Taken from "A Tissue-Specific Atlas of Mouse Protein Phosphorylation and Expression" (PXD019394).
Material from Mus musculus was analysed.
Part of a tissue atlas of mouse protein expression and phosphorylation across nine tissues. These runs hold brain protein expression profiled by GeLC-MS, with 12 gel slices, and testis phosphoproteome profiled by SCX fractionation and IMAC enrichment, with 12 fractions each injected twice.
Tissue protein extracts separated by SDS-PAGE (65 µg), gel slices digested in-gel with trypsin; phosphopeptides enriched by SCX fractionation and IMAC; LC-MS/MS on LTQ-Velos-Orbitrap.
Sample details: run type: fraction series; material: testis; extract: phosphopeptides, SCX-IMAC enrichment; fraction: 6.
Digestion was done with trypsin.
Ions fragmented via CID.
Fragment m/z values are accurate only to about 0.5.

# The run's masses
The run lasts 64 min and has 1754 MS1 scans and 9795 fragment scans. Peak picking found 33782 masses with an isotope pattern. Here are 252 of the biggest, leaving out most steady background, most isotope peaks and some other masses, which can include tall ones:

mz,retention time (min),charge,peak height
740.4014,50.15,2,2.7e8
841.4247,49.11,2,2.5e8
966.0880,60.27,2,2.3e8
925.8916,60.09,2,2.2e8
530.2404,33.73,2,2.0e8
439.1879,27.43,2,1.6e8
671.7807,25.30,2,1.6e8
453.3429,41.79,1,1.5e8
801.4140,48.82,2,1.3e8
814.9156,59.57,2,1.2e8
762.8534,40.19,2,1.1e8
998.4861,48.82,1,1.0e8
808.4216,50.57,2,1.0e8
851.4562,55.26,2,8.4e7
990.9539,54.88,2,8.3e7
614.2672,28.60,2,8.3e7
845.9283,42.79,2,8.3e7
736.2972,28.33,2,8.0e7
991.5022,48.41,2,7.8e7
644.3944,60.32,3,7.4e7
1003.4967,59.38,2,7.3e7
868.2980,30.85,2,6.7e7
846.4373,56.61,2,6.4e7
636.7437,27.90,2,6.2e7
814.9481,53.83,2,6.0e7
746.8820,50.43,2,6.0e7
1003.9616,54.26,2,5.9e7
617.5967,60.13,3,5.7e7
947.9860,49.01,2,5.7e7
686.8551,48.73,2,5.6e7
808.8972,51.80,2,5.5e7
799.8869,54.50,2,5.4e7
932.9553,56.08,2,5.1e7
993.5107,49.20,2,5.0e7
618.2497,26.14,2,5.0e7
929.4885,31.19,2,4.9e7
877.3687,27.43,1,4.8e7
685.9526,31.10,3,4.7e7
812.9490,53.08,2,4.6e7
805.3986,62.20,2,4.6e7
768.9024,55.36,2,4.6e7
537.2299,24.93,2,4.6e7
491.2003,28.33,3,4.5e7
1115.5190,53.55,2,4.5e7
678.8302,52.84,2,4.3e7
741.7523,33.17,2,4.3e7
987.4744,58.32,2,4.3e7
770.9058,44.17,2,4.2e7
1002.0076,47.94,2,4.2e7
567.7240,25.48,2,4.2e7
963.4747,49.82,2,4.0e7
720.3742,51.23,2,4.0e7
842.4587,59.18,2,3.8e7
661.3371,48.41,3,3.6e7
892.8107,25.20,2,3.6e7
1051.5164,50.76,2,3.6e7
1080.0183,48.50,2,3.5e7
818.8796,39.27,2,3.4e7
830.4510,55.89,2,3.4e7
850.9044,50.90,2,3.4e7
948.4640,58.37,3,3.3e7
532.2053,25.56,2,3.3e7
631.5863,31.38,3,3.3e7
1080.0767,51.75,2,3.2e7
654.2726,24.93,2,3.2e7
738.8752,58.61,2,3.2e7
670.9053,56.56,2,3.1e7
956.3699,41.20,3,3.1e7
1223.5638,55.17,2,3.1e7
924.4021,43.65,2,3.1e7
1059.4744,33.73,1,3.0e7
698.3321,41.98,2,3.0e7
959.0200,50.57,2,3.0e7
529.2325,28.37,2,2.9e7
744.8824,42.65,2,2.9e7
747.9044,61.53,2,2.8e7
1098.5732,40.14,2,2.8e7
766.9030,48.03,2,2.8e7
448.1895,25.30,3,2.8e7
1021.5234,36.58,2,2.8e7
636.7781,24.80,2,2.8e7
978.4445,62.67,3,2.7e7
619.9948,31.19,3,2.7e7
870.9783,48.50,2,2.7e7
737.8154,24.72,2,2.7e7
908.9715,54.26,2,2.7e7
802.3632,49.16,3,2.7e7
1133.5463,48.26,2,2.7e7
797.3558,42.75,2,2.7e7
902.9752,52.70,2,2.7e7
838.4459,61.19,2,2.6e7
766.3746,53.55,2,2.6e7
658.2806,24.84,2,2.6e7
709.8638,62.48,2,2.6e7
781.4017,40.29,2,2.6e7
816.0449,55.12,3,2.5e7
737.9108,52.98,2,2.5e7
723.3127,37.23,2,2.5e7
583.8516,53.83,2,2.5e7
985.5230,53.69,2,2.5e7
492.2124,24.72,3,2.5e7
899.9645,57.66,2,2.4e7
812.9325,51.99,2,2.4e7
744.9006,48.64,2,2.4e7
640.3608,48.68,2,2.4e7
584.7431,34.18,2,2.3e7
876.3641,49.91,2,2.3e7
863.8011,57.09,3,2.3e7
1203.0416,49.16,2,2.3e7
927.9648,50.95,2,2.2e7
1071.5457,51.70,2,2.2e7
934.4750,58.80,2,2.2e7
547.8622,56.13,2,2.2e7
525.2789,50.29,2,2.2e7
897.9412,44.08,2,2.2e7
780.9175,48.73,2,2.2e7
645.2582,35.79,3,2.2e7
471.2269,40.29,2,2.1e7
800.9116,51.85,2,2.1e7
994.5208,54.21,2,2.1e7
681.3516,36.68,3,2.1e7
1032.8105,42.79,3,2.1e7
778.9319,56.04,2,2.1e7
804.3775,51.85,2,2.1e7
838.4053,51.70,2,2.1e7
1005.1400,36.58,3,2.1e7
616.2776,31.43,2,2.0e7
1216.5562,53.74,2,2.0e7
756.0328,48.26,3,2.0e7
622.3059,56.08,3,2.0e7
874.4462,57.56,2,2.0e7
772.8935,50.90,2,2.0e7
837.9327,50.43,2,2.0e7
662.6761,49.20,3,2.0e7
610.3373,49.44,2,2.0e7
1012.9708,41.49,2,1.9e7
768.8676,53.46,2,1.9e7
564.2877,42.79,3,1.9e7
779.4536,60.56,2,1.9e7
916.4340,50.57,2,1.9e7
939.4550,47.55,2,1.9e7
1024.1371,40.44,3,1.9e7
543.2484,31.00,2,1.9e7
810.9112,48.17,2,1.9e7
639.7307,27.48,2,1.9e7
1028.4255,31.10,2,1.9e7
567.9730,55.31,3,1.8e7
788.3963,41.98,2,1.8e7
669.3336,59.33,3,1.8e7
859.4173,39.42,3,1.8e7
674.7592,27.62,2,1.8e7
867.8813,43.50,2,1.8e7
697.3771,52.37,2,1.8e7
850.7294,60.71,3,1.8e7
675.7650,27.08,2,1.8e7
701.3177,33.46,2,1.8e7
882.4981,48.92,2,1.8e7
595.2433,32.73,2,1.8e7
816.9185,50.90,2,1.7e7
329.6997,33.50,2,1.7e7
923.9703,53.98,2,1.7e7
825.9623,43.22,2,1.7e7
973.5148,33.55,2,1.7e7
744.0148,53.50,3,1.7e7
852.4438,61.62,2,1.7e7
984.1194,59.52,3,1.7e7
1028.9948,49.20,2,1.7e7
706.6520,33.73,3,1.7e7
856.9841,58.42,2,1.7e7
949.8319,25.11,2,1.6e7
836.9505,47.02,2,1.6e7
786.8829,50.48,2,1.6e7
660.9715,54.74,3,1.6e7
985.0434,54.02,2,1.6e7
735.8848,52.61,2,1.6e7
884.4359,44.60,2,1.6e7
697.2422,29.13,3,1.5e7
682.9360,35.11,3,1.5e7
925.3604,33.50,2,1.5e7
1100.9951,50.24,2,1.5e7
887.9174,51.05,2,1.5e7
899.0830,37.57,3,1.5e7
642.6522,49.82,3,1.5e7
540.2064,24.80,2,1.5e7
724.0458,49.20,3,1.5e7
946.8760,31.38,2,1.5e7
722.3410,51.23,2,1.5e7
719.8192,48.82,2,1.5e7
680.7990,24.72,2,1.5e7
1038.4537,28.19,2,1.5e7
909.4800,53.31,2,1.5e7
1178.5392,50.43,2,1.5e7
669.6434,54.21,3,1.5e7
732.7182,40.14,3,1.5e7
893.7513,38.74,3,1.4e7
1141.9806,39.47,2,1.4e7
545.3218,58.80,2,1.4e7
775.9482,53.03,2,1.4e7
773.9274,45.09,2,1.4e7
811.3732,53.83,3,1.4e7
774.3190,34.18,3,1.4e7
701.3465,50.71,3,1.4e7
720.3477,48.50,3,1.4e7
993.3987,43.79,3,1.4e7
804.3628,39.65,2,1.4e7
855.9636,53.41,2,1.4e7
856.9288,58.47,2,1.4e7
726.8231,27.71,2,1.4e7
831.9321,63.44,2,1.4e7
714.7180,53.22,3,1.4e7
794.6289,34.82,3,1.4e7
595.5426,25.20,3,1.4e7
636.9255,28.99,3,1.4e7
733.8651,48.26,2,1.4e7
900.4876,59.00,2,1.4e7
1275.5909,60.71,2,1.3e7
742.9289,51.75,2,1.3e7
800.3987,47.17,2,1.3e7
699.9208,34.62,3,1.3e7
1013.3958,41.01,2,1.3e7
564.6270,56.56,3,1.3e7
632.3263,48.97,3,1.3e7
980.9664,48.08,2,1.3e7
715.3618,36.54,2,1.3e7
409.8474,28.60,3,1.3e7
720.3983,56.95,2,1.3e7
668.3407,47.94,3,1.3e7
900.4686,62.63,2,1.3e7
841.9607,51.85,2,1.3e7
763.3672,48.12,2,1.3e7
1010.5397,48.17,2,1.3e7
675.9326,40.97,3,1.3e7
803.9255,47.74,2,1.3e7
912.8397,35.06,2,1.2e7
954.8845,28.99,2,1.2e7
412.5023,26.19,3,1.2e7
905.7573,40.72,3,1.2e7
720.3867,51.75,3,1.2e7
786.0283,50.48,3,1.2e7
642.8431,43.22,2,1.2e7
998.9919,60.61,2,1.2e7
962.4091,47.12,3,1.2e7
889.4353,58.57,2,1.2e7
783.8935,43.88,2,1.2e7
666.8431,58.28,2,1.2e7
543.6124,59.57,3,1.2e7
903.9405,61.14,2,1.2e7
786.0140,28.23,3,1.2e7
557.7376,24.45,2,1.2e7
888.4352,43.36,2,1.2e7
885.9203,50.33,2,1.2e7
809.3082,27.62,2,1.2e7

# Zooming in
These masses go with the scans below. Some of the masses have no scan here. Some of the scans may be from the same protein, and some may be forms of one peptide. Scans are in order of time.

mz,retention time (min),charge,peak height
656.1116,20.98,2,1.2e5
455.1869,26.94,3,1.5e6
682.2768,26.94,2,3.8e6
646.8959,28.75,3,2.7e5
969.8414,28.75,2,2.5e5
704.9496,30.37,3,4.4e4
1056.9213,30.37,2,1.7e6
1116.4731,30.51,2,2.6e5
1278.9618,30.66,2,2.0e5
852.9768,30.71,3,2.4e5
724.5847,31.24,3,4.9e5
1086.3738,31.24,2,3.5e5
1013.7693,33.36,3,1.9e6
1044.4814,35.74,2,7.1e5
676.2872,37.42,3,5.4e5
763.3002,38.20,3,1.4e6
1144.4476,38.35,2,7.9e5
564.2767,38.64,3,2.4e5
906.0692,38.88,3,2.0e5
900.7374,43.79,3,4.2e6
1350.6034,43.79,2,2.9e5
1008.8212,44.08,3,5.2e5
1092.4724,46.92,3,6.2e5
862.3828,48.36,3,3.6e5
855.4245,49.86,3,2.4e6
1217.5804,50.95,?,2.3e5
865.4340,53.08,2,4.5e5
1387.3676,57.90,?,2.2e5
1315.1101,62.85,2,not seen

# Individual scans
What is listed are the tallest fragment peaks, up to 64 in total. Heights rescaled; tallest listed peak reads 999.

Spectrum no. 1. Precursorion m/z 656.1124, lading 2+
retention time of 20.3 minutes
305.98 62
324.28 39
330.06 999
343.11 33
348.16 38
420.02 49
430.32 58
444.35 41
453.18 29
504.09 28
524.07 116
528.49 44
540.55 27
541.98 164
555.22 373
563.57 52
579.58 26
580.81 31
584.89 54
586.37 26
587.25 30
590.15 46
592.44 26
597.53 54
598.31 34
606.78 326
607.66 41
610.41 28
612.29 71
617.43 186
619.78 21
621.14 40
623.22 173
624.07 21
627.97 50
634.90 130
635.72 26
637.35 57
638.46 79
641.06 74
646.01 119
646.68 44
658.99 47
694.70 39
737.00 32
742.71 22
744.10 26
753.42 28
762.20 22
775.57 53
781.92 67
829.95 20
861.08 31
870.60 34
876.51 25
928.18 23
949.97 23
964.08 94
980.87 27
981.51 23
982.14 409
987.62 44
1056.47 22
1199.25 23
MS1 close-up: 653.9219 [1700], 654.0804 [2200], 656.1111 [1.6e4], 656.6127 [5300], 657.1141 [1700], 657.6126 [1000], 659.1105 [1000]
Fragment annotation: none made
Interpretation: no confident match

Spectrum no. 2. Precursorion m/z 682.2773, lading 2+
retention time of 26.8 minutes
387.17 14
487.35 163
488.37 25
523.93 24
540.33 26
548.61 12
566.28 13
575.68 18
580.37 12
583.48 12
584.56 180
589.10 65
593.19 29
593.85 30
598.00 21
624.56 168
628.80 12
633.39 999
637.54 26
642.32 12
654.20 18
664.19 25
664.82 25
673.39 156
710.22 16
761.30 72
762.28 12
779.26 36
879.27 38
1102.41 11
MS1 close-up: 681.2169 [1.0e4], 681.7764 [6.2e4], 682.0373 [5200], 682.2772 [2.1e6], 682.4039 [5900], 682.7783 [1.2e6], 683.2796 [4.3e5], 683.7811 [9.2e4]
Fragment annotation: 487.35: y4, 879.27: y7 +PKS(+79.97), 523.93: y8++ +S(+79.97), 589.10: y9++ +M, 710.22: b6, 1102.41: b9 +S(+79.97)PQ, 540.33: y9-H3PO4++, 387.17: b4-H3PO4, 779.26: b7-H3PO4, 633.39: p-H3PO4++, 673.39: p-H2O++, 488.37: y4 13C
Interpretation: VSMS(+79.97)PKS(+79.97)PQSR
Estimated confidence: 98%
Not ruled out: none
From: Structural maintenance of chromosomes protein 1B (Smc1b, Q920F6)

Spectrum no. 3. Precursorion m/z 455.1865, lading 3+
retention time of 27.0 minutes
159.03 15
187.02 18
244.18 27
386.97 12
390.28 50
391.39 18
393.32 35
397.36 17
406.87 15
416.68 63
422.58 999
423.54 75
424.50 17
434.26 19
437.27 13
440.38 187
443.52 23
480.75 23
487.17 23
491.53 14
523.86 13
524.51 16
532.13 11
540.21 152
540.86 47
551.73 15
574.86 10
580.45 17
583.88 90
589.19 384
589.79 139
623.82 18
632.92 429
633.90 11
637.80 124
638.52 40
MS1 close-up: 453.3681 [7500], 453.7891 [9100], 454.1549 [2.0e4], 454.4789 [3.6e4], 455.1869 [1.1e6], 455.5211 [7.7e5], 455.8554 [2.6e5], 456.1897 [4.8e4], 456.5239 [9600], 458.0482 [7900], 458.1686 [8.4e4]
Fragment annotation: 487.17: y4, 440.38: y7++ +PKS(+79.97), 589.19: y9++ +MS(+79.97), 393.32: y9+++, 632.92: y10++ +S, 540.21: y9-H3PO4++, 583.88: y10-H3PO4++, 422.58: p-H3PO4+++
Interpretation: VSMS(+79.97)PKS(+79.97)PQSR
Estimated confidence: 98%
Not ruled out: none
From: Structural maintenance of chromosomes protein 1B (Smc1b, Q920F6)

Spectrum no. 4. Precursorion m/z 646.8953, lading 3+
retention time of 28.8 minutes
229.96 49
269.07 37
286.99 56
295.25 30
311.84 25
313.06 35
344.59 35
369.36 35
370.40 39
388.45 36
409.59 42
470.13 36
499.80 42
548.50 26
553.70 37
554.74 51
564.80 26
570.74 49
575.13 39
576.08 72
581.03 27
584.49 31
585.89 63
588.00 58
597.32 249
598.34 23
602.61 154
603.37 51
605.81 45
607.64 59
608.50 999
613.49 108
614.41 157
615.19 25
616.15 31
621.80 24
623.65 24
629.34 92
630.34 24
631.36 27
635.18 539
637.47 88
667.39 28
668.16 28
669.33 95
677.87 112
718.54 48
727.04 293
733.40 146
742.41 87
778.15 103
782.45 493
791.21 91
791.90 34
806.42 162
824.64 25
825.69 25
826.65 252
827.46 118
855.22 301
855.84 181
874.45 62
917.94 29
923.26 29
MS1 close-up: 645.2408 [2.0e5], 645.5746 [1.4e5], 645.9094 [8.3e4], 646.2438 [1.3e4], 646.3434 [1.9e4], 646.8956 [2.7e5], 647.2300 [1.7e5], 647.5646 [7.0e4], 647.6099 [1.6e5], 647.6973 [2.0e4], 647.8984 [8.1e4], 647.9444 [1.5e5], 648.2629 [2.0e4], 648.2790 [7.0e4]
Fragment annotation: 585.89: y9++, 669.33: y10++ +S(+79.97), 727.04: y11++ +D, 791.21: y12++ +E, 826.65: y13++ +A, 855.22: y14++ +G, 608.50: y15+++ +N, 229.96: b2 +DN, 677.87: y11-H3PO4++, 742.41: y12-H3PO4++, 782.45: y12-H2O++, 778.15: y13-H3PO4++, 806.42: y14-H3PO4++, 269.07: b3-H2O, 614.41: p-H3PO4+++
Interpretation: DNGAEDS(+79.97)GDT(+79.97)EDELRR
Estimated confidence: 99%
Not ruled out: none
From: DNA repair protein XRCC1 (Xrcc1, Q60596)

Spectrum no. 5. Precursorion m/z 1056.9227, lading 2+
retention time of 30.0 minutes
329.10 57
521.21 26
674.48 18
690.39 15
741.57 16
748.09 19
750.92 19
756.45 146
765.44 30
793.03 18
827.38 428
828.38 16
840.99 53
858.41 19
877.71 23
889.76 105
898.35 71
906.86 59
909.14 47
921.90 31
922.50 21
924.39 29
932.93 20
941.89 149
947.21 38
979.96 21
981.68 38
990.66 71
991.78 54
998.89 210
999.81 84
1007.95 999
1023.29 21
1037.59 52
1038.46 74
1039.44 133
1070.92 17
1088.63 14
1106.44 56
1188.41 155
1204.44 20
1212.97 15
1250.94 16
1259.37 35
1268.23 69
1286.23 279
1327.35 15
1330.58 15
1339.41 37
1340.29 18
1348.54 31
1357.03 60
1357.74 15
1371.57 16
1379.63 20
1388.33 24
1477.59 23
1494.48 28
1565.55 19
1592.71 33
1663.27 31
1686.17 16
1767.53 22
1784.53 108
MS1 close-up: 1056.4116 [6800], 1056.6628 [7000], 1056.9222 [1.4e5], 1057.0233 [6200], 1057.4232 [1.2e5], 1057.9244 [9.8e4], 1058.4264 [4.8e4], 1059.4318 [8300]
Fragment annotation: 521.21: y5, 909.14: y9, 1286.23: y12 +PLS(+79.97), 1784.53: y17, 329.10: b3 +TAR, 756.45: b7, 827.38: b8 +A, 924.39: b9 +P, 1037.59: b10 +L, 1204.44: b11 +S(+79.97), 1348.54: b13 +GS, 1477.59: b14 +E, 1592.71: b15 +D, 889.76: b17++ +AD, 1188.41: y12-H3PO4, 1268.23: y12-H2O, 1259.37: y13-H3PO4, 1339.41: y13-H2O, 1388.33: y14-H3PO4, 1767.53: y17-NH3, 921.90: y18-H3PO4++, 1106.44: b11-H3PO4, 1379.63: b14-H3PO4, 1494.48: b15-H3PO4, 1565.55: b16-H3PO4, 840.99: b17-H3PO4++, 898.35: b18-H3PO4++, 941.89: b19-H3PO4++, 1007.95: p-H3PO4++, 828.38: b8 13C
Interpretation: TARPNSEAPLS(+79.97)GSEDADDSN
Estimated confidence: 98%
Not ruled out: none
From: Eukaryotic translation initiation factor 5B (Eif5b, Q05D44)

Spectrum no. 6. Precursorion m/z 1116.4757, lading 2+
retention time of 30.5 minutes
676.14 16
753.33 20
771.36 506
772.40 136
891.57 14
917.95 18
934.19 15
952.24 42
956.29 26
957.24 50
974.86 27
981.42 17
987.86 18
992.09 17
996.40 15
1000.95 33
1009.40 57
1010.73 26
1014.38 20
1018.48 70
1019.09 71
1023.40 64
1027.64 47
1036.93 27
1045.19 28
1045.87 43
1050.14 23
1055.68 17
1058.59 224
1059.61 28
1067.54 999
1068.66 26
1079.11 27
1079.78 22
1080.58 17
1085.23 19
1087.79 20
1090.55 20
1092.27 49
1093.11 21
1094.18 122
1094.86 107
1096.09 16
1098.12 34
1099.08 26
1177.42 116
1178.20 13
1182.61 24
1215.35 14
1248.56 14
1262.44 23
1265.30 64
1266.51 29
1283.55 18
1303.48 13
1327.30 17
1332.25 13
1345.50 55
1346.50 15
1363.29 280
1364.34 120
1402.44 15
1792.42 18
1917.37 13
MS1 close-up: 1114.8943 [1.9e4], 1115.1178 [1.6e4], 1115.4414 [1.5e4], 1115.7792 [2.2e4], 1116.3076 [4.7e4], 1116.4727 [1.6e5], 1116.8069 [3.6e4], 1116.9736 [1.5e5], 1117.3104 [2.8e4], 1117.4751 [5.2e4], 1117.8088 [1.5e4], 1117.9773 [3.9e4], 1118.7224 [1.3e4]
Fragment annotation: 771.36: y7, 952.24: y8 +T(+79.97), 1023.40: y9 +A, 1177.42: y11 +PG, 753.33: y7-H2O, 1303.48: y13-H3PO4, 1014.38: y19-H2O++, 957.24: b10-H3PO4, 1182.61: b13-H3PO4, 1262.44: b13-H2O, 1363.29: b14-H3PO4, 1067.54: p-H3PO4++, 772.40: y7 13C, 1364.34: b14-H3PO4 13C
Interpretation: SVPTETSEGS(+79.97)PGAT(+79.97)PPPHAPR
Estimated confidence: 65%
Not ruled out: SVPTETS(+79.97)EGSPGAT(+79.97)PPPHAPR (prob. 5%); S(+79.97)VPTETSEGSPGAT(+79.97)PPPHAPR (prob. 5%); SVPT(+79.97)ETSEGSPGAT(+79.97)PPPHAPR (prob. 5%)
These differ only in where the modification sits.
From: PR domain zinc finger protein 2 (Prdm2, A2A7B5)

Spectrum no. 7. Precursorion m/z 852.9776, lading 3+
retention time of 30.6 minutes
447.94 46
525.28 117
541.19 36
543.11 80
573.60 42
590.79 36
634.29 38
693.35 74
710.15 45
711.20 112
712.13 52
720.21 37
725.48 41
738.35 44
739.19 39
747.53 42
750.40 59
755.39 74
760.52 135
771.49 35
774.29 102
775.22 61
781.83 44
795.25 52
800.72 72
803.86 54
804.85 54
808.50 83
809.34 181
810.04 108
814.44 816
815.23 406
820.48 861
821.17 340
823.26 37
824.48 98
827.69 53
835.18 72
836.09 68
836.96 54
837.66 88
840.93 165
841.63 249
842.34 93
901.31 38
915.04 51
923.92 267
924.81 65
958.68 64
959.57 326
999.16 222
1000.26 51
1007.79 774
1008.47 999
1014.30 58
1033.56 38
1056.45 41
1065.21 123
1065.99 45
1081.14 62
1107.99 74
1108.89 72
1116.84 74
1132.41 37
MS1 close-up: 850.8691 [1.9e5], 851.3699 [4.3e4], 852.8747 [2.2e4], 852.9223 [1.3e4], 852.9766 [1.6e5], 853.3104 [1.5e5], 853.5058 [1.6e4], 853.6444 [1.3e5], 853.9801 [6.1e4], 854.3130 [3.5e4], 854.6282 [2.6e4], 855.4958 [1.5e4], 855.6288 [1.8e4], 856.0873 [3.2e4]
Fragment annotation: 693.35: y6, 959.57: y16++, 1007.79: y17++ +P, 1065.21: y18++ +N, 543.11: b5, 711.20: b7 +PA, 842.34: b8 +M, 809.34: y14-H3PO4++, 525.28: b5-H2O, 923.92: y15++ or b16-H2O++, 999.16: y17-H2O++ or y17-NH3++, 820.48: p-H3PO4+++, 712.13: b7 13C
Interpretation: (-17.03)-QTESNPAMS(+79.97)NS(+79.97)DEESNGTMKEK
Estimated confidence: 50%
Not ruled out: (-17.03)-QTESNPAMS(+79.97)NSDEESNGT(+79.97)MKEK (prob. 10%); (-17.03)-QTESNPAMS(+79.97)NSDEES(+79.97)NGTMKEK (prob. 10%); (-17.03)-QTESNPAMSNS(+79.97)DEES(+79.97)NGTMKEK (prob. 5%)
These differ only in where the modification sits.
From: Transcriptional regulator ATRX (Atrx, Q61687), if the peptide is right

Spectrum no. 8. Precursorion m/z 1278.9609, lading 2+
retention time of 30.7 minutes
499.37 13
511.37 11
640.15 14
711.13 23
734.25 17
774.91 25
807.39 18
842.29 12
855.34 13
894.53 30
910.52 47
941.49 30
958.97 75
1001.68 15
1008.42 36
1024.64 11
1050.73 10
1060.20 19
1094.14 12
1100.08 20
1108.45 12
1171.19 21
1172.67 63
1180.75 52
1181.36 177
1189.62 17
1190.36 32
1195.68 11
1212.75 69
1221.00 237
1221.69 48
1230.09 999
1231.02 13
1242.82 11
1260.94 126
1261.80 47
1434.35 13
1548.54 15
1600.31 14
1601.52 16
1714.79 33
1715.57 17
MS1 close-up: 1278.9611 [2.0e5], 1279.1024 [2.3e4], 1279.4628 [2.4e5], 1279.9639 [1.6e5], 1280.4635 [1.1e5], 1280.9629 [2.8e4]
Fragment annotation: 807.39: y7, 894.53: y8 +S, 774.91: y13++, 711.13: b7, 910.52: y16-H3PO4++, 958.97: y17-H3PO4++, 1230.09: p-H3PO4++
Interpretation: (-17.03)-QTESNPAMS(+79.97)NS(+79.97)DEESNGTMKEK
Estimated confidence: 65%
Not ruled out: (-17.03)-QTESNPAMS(+79.97)NSDEES(+79.97)NGTMKEK (prob. 15%)
These differ only in where the modification sits.
From: Transcriptional regulator ATRX (Atrx, Q61687)

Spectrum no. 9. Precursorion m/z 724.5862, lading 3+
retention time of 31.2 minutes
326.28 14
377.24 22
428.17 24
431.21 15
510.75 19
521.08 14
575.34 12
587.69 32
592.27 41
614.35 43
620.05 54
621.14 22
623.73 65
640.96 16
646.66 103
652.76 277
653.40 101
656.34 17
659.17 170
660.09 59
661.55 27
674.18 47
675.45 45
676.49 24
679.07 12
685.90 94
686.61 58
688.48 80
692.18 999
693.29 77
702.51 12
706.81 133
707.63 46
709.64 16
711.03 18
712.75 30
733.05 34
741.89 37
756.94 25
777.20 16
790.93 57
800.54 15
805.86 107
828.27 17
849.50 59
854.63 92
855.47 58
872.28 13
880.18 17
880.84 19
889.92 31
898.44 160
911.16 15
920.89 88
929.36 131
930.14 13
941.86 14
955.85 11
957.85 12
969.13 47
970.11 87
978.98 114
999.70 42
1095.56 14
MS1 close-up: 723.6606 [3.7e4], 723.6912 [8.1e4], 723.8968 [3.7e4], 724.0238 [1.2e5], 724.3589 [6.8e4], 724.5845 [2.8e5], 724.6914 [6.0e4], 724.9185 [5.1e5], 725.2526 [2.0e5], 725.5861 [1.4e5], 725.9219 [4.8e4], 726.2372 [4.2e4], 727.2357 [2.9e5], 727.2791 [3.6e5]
Fragment annotation: 623.73: y10++, 790.93: y12++ +S(+79.97)S(+79.97), 854.63: y14++ +GA, 898.44: y15++ +S, 652.76: y16+++ +C(+57.02), 377.24: b3 +SEC(+57.02), 592.27: b6 +SGA, 614.35: y5-H2O, 741.89: y12-H3PO4++, 805.86: y14-H3PO4++, 849.50: y15-H3PO4++, 929.36: y16-H3PO4++, 646.66: y16-H2O+++, 692.18: p-H3PO4+++
Interpretation: SEC(+57.02)SGAS(+79.97)S(+79.97)PEC(+57.02)EVERGDR
Estimated confidence: 99%
Not ruled out: none
From: SH3 domain-binding protein 5 (Sh3bp5, Q9Z131)

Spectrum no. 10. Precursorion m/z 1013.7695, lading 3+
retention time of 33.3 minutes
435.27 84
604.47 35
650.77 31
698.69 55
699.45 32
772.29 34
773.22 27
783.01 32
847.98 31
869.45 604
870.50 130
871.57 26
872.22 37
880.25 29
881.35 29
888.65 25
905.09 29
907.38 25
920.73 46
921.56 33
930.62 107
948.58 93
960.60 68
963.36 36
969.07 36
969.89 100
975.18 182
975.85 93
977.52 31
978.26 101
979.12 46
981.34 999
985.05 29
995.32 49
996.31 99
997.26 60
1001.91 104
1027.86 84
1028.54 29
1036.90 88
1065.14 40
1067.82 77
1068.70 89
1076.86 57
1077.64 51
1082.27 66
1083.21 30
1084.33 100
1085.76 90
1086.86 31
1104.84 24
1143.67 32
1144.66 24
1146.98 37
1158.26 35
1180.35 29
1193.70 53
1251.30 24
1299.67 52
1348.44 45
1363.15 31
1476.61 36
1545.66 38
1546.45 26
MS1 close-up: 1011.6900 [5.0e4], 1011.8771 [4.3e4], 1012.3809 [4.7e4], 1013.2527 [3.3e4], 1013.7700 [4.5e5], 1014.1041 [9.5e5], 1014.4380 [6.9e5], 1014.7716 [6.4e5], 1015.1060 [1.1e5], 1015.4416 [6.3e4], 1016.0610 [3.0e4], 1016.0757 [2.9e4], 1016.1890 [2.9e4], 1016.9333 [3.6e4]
Fragment annotation: 772.29: y7, 869.45: y8 +P, 435.27: y8++, 1084.33: y10 +SQ, 930.62: y17++, 1363.15: y25++, 1180.35: b11, 1348.44: b13 +PA, 1476.61: b14 +Q, 978.26: b18++, 881.35: y17-H3PO4++, 1065.14: y20-H3PO4++, 995.32: b10-H2O, 996.31: b10-NH3, 1036.90: b20-H3PO4++, 1085.76: b21-H3PO4++ or b20++, 981.34: p-H3PO4+++, 870.50: y8 13C, 997.26: b10-NH3 13C
Interpretation: AKDQPDGTSLS(+79.97)PAQS(+79.97)PSQSQPPAAC(+57.02)TPR
Estimated confidence: 40%
Not ruled out: AKDQPDGTS(+79.97)LSPAQS(+79.97)PSQSQPPAAC(+57.02)TPR (prob. 40%); AKDQPDGT(+79.97)SLSPAQS(+79.97)PSQSQPPAAC(+57.02)TPR (prob. 10%)
These differ only in where the modification sits.
From: Myosin phosphatase Rho-interacting protein (Mprip, P97434)

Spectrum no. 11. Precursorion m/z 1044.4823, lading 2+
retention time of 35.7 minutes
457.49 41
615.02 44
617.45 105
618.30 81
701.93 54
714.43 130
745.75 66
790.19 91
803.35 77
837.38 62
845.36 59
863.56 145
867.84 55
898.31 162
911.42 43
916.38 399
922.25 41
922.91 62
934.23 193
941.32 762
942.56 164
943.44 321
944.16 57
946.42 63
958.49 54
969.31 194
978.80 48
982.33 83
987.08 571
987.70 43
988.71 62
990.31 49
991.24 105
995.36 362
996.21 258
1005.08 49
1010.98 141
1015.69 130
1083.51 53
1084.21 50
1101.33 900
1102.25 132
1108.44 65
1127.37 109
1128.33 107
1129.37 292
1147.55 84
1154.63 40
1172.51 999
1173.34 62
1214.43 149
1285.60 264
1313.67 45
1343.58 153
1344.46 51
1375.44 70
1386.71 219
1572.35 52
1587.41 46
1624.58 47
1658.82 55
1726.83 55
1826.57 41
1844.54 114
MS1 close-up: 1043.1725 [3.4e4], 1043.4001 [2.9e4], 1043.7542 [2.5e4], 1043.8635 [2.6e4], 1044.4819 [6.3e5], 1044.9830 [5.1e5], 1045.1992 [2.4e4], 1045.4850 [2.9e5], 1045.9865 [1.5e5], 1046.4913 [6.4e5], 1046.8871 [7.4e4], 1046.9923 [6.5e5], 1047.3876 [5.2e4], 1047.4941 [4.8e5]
Fragment annotation: 617.45: y6, 941.32: y9 +PVQ, 1101.33: y10 +C(+57.02), 1172.51: y11 +A, 1285.60: y12 +L, 1386.71: y13 +T, 837.38: y16++ +SEA, 943.44: y18++ +PD, 803.35: b8, 916.38: b9 +L, 987.08: b10 +A, 1147.55: b11 +C(+57.02), 1343.58: b13 +PV, 1844.54: b18, 1083.51: y10-H2O, 1154.63: y11-H2O, 898.31: b9-H2O, 969.31: b10-H2O, 1129.37: b11-H2O, 1826.57: b18-H2O, 1102.25: y10 13C, 1173.34: y11 13C, 1344.46: b13 13C
Interpretation: SDPDSEATLAC(+57.02)PVQTSGQPK
Estimated confidence: 99%
Not ruled out: none
From: Rho GTPase-activating protein 29 (Arhgap29, Q8CGF1)

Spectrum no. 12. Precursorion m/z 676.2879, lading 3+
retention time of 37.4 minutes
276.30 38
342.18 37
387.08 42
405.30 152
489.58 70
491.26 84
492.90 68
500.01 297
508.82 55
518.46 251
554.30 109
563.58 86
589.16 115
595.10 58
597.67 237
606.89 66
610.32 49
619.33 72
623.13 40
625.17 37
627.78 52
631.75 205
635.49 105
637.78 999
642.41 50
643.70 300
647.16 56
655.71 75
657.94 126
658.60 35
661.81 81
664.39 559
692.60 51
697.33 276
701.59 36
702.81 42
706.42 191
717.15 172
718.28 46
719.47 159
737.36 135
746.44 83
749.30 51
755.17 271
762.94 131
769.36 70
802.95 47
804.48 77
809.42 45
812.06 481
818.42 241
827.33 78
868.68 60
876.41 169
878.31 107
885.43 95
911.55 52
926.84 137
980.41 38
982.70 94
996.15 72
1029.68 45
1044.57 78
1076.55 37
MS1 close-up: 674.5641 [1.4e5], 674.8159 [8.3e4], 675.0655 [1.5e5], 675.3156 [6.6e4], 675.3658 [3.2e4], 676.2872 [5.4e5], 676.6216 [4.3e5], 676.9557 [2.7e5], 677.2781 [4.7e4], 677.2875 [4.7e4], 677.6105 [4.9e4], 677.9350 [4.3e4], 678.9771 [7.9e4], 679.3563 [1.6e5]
Fragment annotation: 276.30: y2 +TR, 405.30: y3 +E, 518.46: y4 +L, 589.16: y5 +A, 717.15: y6 +Q, 804.48: y7 +S, 491.26: b8++, 655.71: b11++ +LES, 755.17: b13++ +QA, 812.06: b14++ +L, 876.41: b15++ +E, 926.84: b16++ +T, 387.08: y3-H2O, 563.58: b10-H3PO4++, 606.89: b11-H3PO4++, 706.42: b13-H3PO4++, 746.44: b13-H2O++, 762.94: b14-H3PO4++, 827.33: b15-H3PO4++, 878.31: b16-H3PO4++, 643.70: p-H3PO4+++, 718.28: y6 13C
Interpretation: SRS(+79.97)QSS(+79.97)TSLESQALETR
Estimated confidence: 10%
Not ruled out: SRSQS(+79.97)S(+79.97)TSLESQALETR (prob. 10%); SRS(+79.97)QSST(+79.97)SLESQALETR (prob. 10%); SRS(+79.97)QSSTS(+79.97)LESQALETR (prob. 10%)
These differ only in where the modification sits.
From: SH3 domain-binding protein 5 (Sh3bp5, Q9Z131), if the peptide is right

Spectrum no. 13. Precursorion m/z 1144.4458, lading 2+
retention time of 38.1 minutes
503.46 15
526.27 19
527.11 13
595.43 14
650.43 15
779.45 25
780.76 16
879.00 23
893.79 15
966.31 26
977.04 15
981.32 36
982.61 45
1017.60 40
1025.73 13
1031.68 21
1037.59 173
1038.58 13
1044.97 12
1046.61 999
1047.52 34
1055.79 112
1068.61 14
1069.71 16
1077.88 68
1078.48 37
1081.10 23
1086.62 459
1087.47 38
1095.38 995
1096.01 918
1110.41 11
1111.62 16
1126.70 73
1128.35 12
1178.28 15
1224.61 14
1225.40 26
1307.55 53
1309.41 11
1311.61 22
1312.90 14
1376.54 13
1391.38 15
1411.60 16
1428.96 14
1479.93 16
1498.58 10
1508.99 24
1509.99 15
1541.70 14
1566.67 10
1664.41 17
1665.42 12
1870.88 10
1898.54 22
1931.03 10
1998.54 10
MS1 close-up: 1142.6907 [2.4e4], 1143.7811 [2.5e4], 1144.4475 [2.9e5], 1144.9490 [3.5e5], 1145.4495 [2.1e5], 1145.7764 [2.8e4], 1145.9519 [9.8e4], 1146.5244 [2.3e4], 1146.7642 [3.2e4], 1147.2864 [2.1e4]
Fragment annotation: 779.45: y6, 981.32: y8 +SD, 1311.61: y12, 1307.55: b12, 1898.54: b17, 1566.67: y15-H3PO4, 526.27: b5-H3PO4, 966.31: b9-H3PO4, 1411.60: b14-H3PO4, 1095.38: p-H3PO4++
Interpretation: SRVNS(+79.97)S(+79.97)GESGGESDEFLQSR
Estimated confidence: 40%
Not ruled out: S(+79.97)RVNSS(+79.97)GESGGESDEFLQSR (prob. 35%)
These differ only in where the modification sits.
From: Eukaryotic translation initiation factor 5B (Eif5b, Q05D44), if the peptide is right

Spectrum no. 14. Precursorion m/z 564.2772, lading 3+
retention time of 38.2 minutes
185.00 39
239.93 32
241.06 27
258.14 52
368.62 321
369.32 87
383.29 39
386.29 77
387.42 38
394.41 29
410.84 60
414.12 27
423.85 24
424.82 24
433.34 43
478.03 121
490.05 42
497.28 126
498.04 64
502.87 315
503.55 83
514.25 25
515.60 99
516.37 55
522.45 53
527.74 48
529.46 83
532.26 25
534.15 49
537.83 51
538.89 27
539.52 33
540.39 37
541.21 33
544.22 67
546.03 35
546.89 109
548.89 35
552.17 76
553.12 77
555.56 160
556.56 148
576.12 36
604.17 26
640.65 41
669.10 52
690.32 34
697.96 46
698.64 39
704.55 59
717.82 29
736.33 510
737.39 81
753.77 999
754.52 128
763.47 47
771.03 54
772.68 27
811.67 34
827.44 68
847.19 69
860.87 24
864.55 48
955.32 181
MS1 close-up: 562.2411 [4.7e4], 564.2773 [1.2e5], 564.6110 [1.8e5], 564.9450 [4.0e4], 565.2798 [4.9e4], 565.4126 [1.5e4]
Fragment annotation: 552.17: y4, 736.33: y6 +PS, 368.62: y6++, 497.28: y8++ +EQ, 640.65: y11++ +SAE, 753.77: y13++ +PE, 185.00: b2 +AL, 955.32: b9, 478.03: b9++, 534.15: y4-H2O, 737.39: y6 13C
Interpretation: ALPESAEEQPSLYEK
Estimated confidence: 99%
Not ruled out: none
From: Novel acetylcholine receptor chaperone (Tmem35a, Q9D328)

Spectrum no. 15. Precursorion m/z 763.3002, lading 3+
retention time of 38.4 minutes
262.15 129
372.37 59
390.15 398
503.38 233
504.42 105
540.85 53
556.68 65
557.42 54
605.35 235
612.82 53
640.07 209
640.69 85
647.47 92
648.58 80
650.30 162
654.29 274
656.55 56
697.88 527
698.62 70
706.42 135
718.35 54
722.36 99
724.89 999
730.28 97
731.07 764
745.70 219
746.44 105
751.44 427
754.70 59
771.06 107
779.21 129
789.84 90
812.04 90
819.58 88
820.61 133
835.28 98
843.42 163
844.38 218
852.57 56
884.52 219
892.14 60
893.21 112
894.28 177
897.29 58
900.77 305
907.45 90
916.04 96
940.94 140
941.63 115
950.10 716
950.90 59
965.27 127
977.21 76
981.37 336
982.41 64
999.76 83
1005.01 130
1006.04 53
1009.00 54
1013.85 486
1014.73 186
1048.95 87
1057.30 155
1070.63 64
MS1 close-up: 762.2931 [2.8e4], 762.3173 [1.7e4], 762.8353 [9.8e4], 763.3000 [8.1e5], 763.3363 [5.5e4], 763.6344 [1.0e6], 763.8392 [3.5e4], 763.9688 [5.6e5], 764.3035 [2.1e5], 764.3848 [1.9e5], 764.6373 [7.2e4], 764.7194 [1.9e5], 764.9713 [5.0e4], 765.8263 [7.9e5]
Fragment annotation: 262.15: y2 +SR, 390.15: y3 +Q, 503.38: y4 +L, 650.30: y5 +F, 779.21: y6 +E, 894.28: y7 +D, 981.37: y8 +S, 612.82: y11++ +GGE, 897.29: b8, 654.29: b12++, 697.88: b13++ +S, 819.58: b15++ +DE, 893.21: b16++ +F, 950.10: b17++ +L, 1013.85: b18++ +Q, 1057.30: b19++ +S, 647.47: y12-H3PO4++, 907.45: y16-H2O++, 540.85: b11-H3PO4++, 605.35: b12-H3PO4++, 706.42: b14-H3PO4++, 844.38: b16-H3PO4++, 900.77: b17-H3PO4++, 940.94: b17-H2O++, 1005.01: b18-H2O++, 731.07: p-H3PO4+++, 504.42: y4 13C, 982.41: y8 13C
Interpretation: SRVNS(+79.97)SGES(+79.97)GGESDEFLQSR
Estimated confidence: 20%
Not ruled out: SRVNSS(+79.97)GES(+79.97)GGESDEFLQSR (prob. 20%); SRVNS(+79.97)S(+79.97)GESGGESDEFLQSR (prob. 15%); S(+79.97)RVNSSGES(+79.97)GGESDEFLQSR (prob. 15%)
These differ only in where the modification sits.
From: Eukaryotic translation initiation factor 5B (Eif5b, Q05D44), if the peptide is right

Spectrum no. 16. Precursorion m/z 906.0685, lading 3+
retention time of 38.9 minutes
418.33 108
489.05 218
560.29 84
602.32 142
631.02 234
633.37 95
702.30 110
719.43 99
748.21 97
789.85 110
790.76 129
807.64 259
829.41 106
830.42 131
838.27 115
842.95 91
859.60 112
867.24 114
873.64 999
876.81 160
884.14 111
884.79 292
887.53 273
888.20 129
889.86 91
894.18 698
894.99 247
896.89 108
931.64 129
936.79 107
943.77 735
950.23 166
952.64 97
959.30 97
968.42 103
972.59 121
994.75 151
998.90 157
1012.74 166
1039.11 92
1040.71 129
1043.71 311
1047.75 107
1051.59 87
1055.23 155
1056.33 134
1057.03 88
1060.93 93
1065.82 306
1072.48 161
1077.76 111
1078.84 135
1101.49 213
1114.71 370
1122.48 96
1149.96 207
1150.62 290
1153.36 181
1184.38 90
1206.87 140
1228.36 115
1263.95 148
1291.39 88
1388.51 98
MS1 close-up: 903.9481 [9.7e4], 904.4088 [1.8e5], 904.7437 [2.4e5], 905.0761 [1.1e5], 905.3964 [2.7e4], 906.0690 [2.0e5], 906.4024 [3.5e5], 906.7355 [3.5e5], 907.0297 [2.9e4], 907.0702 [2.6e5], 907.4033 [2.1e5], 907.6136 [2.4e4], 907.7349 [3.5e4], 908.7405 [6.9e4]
Fragment annotation: 943.77: y17++, 1043.71: y19++ +AE, 1078.84: y20++ +A, 1114.71: y21++ +A, 1149.96: y22++ +A, 1206.87: y23++ +L, 1263.95: y24++ +D, 418.33: b3 +(+42.01)-M(+15.99)DL, 489.05: b4 +A, 560.29: b5 +A, 702.30: b7 +AA, 829.41: y7-NH3, 1065.82: y21-H3PO4++, 873.64: p-H3PO4+++
Interpretation: (+42.01)-M(+15.99)DLAAAAEPGAGS(+79.97)QHPEVRDEVAEK
Estimated confidence: 90%
Not ruled out: none
From: DNA replication licensing factor MCM6 (Mcm6, P97311)

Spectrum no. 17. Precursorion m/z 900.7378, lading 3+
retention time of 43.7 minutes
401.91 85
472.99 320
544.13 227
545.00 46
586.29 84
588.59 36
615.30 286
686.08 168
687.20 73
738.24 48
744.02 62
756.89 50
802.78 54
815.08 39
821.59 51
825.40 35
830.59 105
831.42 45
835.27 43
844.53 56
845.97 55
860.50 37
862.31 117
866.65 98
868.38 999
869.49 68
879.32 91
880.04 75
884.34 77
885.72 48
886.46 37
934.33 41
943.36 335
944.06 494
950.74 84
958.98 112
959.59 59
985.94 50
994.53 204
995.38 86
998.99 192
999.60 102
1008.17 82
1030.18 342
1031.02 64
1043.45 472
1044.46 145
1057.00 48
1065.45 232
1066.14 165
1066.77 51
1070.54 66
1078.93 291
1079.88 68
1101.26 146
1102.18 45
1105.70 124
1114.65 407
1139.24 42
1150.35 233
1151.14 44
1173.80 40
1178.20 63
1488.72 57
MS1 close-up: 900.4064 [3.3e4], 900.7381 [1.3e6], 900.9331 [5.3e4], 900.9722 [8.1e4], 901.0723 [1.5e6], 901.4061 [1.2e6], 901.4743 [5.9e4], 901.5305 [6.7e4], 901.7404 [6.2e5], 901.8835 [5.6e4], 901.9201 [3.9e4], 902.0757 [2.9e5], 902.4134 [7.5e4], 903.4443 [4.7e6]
Relative to scan 16, the neutral mass is about 15.99 Da lighter. The peaks in common include scan 16's y17++, y19++, y21++ and y22++. Moved by the same mass: scan 16's b3 to 401.91, b4 to 472.99, b5 to 544.13, b7 to 686.08.
Fragment annotation: 586.29: y10++, 830.59: y14++, 866.65: y15++ +A, 943.36: y17++ +PG, 1008.17: y18++ +E, 1043.45: y19++ +A, 1114.65: y21++ +AA, 1150.35: y22++ +A, 401.91: b3 +(+42.01)-MDL, 472.99: b4 +A, 544.13: b5 +A, 615.30: b6 +A, 686.08: b7 +A, 815.08: b8 +E, 934.33: y17-H2O++, 958.98: y18-H3PO4++, 998.99: y18-H2O++, 994.53: y19-H3PO4++, 1030.18: y20-H3PO4++, 1065.45: y21-H3PO4++, 1101.26: y22-H3PO4++, 879.32: b18-H3PO4++, 1078.93: y20++ or b21-H3PO4++, 868.38: p-H3PO4+++, 545.00: b5 13C, 687.20: b7 13C
Interpretation: (+42.01)-MDLAAAAEPGAGS(+79.97)QHPEVRDEVAEK
Estimated confidence: 90%
Not ruled out: none
From: DNA replication licensing factor MCM6 (Mcm6, P97311)

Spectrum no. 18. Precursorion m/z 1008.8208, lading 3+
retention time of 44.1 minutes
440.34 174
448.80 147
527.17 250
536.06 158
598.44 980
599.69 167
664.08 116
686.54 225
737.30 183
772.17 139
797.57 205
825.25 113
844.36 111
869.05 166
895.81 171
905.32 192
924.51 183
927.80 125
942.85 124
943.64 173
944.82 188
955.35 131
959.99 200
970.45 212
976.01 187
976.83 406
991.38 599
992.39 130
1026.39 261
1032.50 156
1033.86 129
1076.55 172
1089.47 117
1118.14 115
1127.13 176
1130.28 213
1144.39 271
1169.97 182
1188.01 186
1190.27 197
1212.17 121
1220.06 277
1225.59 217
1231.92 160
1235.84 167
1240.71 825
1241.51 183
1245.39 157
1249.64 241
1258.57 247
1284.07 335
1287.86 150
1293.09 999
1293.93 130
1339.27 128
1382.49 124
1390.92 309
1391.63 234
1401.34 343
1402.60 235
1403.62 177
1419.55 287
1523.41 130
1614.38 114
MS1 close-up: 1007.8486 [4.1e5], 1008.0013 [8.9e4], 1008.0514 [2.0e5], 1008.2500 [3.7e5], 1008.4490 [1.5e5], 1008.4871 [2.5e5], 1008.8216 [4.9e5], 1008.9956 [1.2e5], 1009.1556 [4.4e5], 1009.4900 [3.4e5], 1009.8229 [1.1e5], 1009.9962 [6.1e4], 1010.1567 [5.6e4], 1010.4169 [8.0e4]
Fragment annotation: 440.34: y4, 527.17: y5 +S, 598.44: y6 +A, 772.17: y8 +SS, 1401.34: y15, 1144.39: y25++, 1245.39: y27++ +SD, 737.30: b8, 905.32: b10 +PA, 869.05: b19++, 1127.13: b25++, 1249.64: b28++ +SSA, 1293.09: b29++ +S, 1390.92: b31++ +PV, 924.51: b20-H2O++, 959.99: b21-H2O++, 1118.14: b25-H2O++, 1240.71: b28-H2O++, 1284.07: b29-H2O++
Interpretation: TSSASTSDPAGPSYAAATLQ(+0.98)ASSAASSASPVPK
Estimated confidence: 20%
Not ruled out: TSSASTSDPAGPSYAAATLQASSAASSASPVPK via the M+1 peak (prob. 5%)
A deamidated peptide is hard to tell from a heavier isotope of the unmodified one.
From: DNA repair protein XRCC1 (Xrcc1, Q60596), if the peptide is right

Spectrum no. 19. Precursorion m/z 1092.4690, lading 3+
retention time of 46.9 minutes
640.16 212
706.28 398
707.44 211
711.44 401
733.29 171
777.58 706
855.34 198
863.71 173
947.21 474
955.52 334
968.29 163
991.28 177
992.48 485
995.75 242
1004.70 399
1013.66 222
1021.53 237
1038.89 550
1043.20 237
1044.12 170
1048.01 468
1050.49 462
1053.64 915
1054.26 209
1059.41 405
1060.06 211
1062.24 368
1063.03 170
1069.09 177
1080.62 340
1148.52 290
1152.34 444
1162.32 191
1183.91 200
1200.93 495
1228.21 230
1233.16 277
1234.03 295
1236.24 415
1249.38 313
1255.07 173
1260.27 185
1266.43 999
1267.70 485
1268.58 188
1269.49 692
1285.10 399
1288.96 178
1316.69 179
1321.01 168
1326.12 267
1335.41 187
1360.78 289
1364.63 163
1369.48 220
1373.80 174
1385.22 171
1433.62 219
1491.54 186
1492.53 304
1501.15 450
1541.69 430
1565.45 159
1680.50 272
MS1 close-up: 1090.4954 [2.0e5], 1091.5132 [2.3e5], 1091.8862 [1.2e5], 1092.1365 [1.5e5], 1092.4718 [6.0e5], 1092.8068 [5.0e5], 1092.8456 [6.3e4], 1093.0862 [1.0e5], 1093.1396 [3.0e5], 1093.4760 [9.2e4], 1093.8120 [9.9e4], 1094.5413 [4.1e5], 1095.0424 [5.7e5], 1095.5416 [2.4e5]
Fragment annotation: 706.28: y6, 777.58: y7 +A, 992.48: y9 +SQ, 1152.34: y10 +C(+57.02), 1266.43: y11 +N, 1183.91: y21++, 1234.03: y22++ +T, 1269.49: y23++ +A, 1326.12: y24++ +L, 1369.48: y25++ +S, 1069.09: y29+++, 1680.50: b16, 1062.24: b20++, 1360.78: y25-H2O++, 640.16: b7-H3PO4, 711.44: b8-H3PO4, 1013.66: b20-H3PO4++, 1053.64: b20-H2O++, 1200.93: b23-H3PO4++, 1565.45: b15 or y28-H2O++, 1059.41: p-H3PO4+++, 707.44: y6 13C
Interpretation: AGS(+79.97)LESLATAHSC(+57.02)SLDN(+0.98)TLNC(+57.02)SQASESEVR
Estimated confidence: 45%
Not ruled out: AGS(+79.97)LESLATAHSC(+57.02)SLDNTLN(+0.98)C(+57.02)SQASESEVR (prob. 25%); AGS(+79.97)LESLATAHSC(+57.02)SLDNTLNC(+57.02)SQASESEVR via the M+1 peak (prob. 10%)
A deamidated peptide is hard to tell from a heavier isotope of the unmodified one.
From: RIMS-binding protein 3 (Rimbp3, Q3V0F0), if the peptide is right

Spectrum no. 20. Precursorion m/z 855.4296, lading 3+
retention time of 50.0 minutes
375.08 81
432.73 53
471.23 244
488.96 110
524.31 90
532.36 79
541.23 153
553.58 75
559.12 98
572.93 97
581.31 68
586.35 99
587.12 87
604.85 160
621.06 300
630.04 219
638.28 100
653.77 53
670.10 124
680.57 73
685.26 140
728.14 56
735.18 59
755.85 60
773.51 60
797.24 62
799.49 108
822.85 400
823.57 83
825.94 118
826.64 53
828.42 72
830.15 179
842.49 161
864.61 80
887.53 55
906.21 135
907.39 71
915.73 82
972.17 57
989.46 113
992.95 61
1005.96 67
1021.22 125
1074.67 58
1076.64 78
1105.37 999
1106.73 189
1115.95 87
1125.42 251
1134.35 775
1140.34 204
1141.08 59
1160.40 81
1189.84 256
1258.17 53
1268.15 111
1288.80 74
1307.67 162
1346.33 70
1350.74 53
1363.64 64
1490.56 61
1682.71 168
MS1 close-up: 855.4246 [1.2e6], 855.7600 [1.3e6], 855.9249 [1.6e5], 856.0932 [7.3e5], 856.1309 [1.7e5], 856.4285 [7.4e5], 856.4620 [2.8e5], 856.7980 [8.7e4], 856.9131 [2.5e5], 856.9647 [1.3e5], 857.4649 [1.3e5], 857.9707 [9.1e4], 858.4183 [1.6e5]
Fragment annotation: 471.23: y4, 638.28: y5 +S(+79.97), 432.73: y7++ +PE, 773.51: y14++, 830.15: y15++ +L, 887.53: y16++ +D, 1021.22: y19++ +PGL, 1134.35: y21++ +PE, 799.49: y22+++ +E, 524.31: b5, 906.21: b9, 653.77: b13++, 1490.56: b15 +PS, 532.36: y10-H3PO4++, 1076.64: y20-H2O++, 1682.71: b17-H2O, 488.96: y9-H3PO4++ or y8++, 630.04: y11++ or y17+++, 1160.40: y11-H3PO4 or b22++, 822.85: p-H3PO4+++, 907.39: b9 13C
Interpretation: APEPEPGLDLSLSPSPLPES(+79.97)PKAR
Estimated confidence: 98%
Not ruled out: none
From: Protein phosphatase 1 regulatory subunit 35 (Ppp1r35, Q9D8C8)

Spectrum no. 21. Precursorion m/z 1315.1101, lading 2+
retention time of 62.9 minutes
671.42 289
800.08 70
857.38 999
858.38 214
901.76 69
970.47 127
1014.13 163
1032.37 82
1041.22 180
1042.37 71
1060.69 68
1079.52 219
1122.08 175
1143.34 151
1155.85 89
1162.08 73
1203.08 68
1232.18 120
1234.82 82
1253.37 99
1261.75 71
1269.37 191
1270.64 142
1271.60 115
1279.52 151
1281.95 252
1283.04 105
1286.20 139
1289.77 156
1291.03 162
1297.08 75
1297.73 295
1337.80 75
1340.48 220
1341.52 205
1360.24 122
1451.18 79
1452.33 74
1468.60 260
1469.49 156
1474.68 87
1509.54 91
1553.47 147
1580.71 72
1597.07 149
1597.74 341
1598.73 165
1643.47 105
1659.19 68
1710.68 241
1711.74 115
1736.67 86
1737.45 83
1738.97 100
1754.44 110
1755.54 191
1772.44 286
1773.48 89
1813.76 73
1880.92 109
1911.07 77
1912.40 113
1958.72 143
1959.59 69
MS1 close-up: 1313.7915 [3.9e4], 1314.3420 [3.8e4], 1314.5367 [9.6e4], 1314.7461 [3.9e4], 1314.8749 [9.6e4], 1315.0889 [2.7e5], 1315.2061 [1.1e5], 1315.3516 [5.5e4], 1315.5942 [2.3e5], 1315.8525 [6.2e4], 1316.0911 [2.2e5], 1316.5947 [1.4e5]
Fragment annotation: 671.42: y5, 800.08: y6 +E, 857.38: y7 +G, 970.47: y8 +I, 1041.22: y9 +A, 1269.37: y11 +NN, 1340.48: y12 +A, 1468.60: y13 +Q, 1597.74: y14 +E, 1710.68: y15 +L, 1911.07: y17 +SL, 1032.37: b11, 1474.68: b15, 1958.72: b20, 1580.71: y14-NH3, 1143.34: b12-H2O, 1755.54: b18-NH3, 858.38: y7 13C, 1042.37: y9 13C, 1341.52: y12 13C, 1469.49: y13 13C, 1598.73: y14 13C, 1711.74: y15 13C, 1959.59: b20 13C
Interpretation: TGSGDADDSLLEQANNAIGEYFADR
Estimated confidence: 90%
Not ruled out: none
From: WD repeat-containing protein 35 (Wdr35, Q8BND3)

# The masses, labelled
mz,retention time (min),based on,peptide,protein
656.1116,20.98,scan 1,unknown,-
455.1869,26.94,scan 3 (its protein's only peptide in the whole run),VSMS(+79.97)PKS(+79.97)PQSR,Smc1b (rests on one peptide)
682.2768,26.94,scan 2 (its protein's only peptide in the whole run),VSMS(+79.97)PKS(+79.97)PQSR,Smc1b (rests on one peptide)
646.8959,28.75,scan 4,DNGAEDS(+79.97)GDT(+79.97)EDELRR,Xrcc1
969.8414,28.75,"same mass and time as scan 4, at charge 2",DNGAEDS(+79.97)GDT(+79.97)EDELRR,Xrcc1
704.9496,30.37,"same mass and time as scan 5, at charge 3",TARPNSEAPLS(+79.97)GSEDADDSN,Eif5b
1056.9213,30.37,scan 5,TARPNSEAPLS(+79.97)GSEDADDSN,Eif5b
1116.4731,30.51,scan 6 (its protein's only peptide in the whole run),SVPTETSEGS(+79.97)PGAT(+79.97)PPPHAPR (site uncertain),Prdm2 (rests on one peptide)
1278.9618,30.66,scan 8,(-17.03)-QTESNPAMS(+79.97)NS(+79.97)DEESNGTMKEK (site uncertain),Atrx
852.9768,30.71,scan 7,(-17.03)-QTESNPAMS(+79.97)NS(+79.97)DEESNGTMKEK (uncertain),"Atrx, if the peptide is right"
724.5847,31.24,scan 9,SEC(+57.02)SGAS(+79.97)S(+79.97)PEC(+57.02)EVERGDR,Sh3bp5
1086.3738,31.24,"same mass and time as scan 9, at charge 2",SEC(+57.02)SGAS(+79.97)S(+79.97)PEC(+57.02)EVERGDR,Sh3bp5
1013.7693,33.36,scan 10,AKDQPDGTSLS(+79.97)PAQS(+79.97)PSQSQPPAAC(+57.02)TPR (site uncertain),Mprip
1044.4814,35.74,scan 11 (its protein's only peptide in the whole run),SDPDSEATLAC(+57.02)PVQTSGQPK,Arhgap29 (rests on one peptide)
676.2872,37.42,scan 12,SRS(+79.97)QSS(+79.97)TSLESQALETR (only a guess),"Sh3bp5, if the peptide is right"
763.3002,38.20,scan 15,SRVNS(+79.97)SGES(+79.97)GGESDEFLQSR (only a guess),"Eif5b, if the peptide is right"
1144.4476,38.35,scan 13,SRVNS(+79.97)S(+79.97)GESGGESDEFLQSR (only a guess),"Eif5b, if the peptide is right"
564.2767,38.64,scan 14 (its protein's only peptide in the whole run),ALPESAEEQPSLYEK,Tmem35a (rests on one peptide)
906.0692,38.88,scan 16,(+42.01)-M(+15.99)DLAAAAEPGAGS(+79.97)QHPEVRDEVAEK,Mcm6
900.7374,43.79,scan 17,(+42.01)-MDLAAAAEPGAGS(+79.97)QHPEVRDEVAEK,Mcm6
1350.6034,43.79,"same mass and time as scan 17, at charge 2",(+42.01)-MDLAAAAEPGAGS(+79.97)QHPEVRDEVAEK,Mcm6
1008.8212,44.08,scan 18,TSSASTSDPAGPSYAAATLQ(+0.98)ASSAASSASPVPK (only a guess),"Xrcc1, if the peptide is right"
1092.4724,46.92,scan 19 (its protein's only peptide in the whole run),AGS(+79.97)LESLATAHSC(+57.02)SLDN(+0.98)TLNC(+57.02)SQASESEVR (only a guess),"Rimbp3, if the peptide is right (rests on one peptide)"
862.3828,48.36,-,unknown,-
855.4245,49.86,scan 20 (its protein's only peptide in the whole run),APEPEPGLDLSLSPSPLPES(+79.97)PKAR,Ppp1r35 (rests on one peptide)
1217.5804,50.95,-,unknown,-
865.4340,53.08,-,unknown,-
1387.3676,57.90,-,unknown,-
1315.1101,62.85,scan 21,TGSGDADDSLLEQANNAIGEYFADR,Wdr35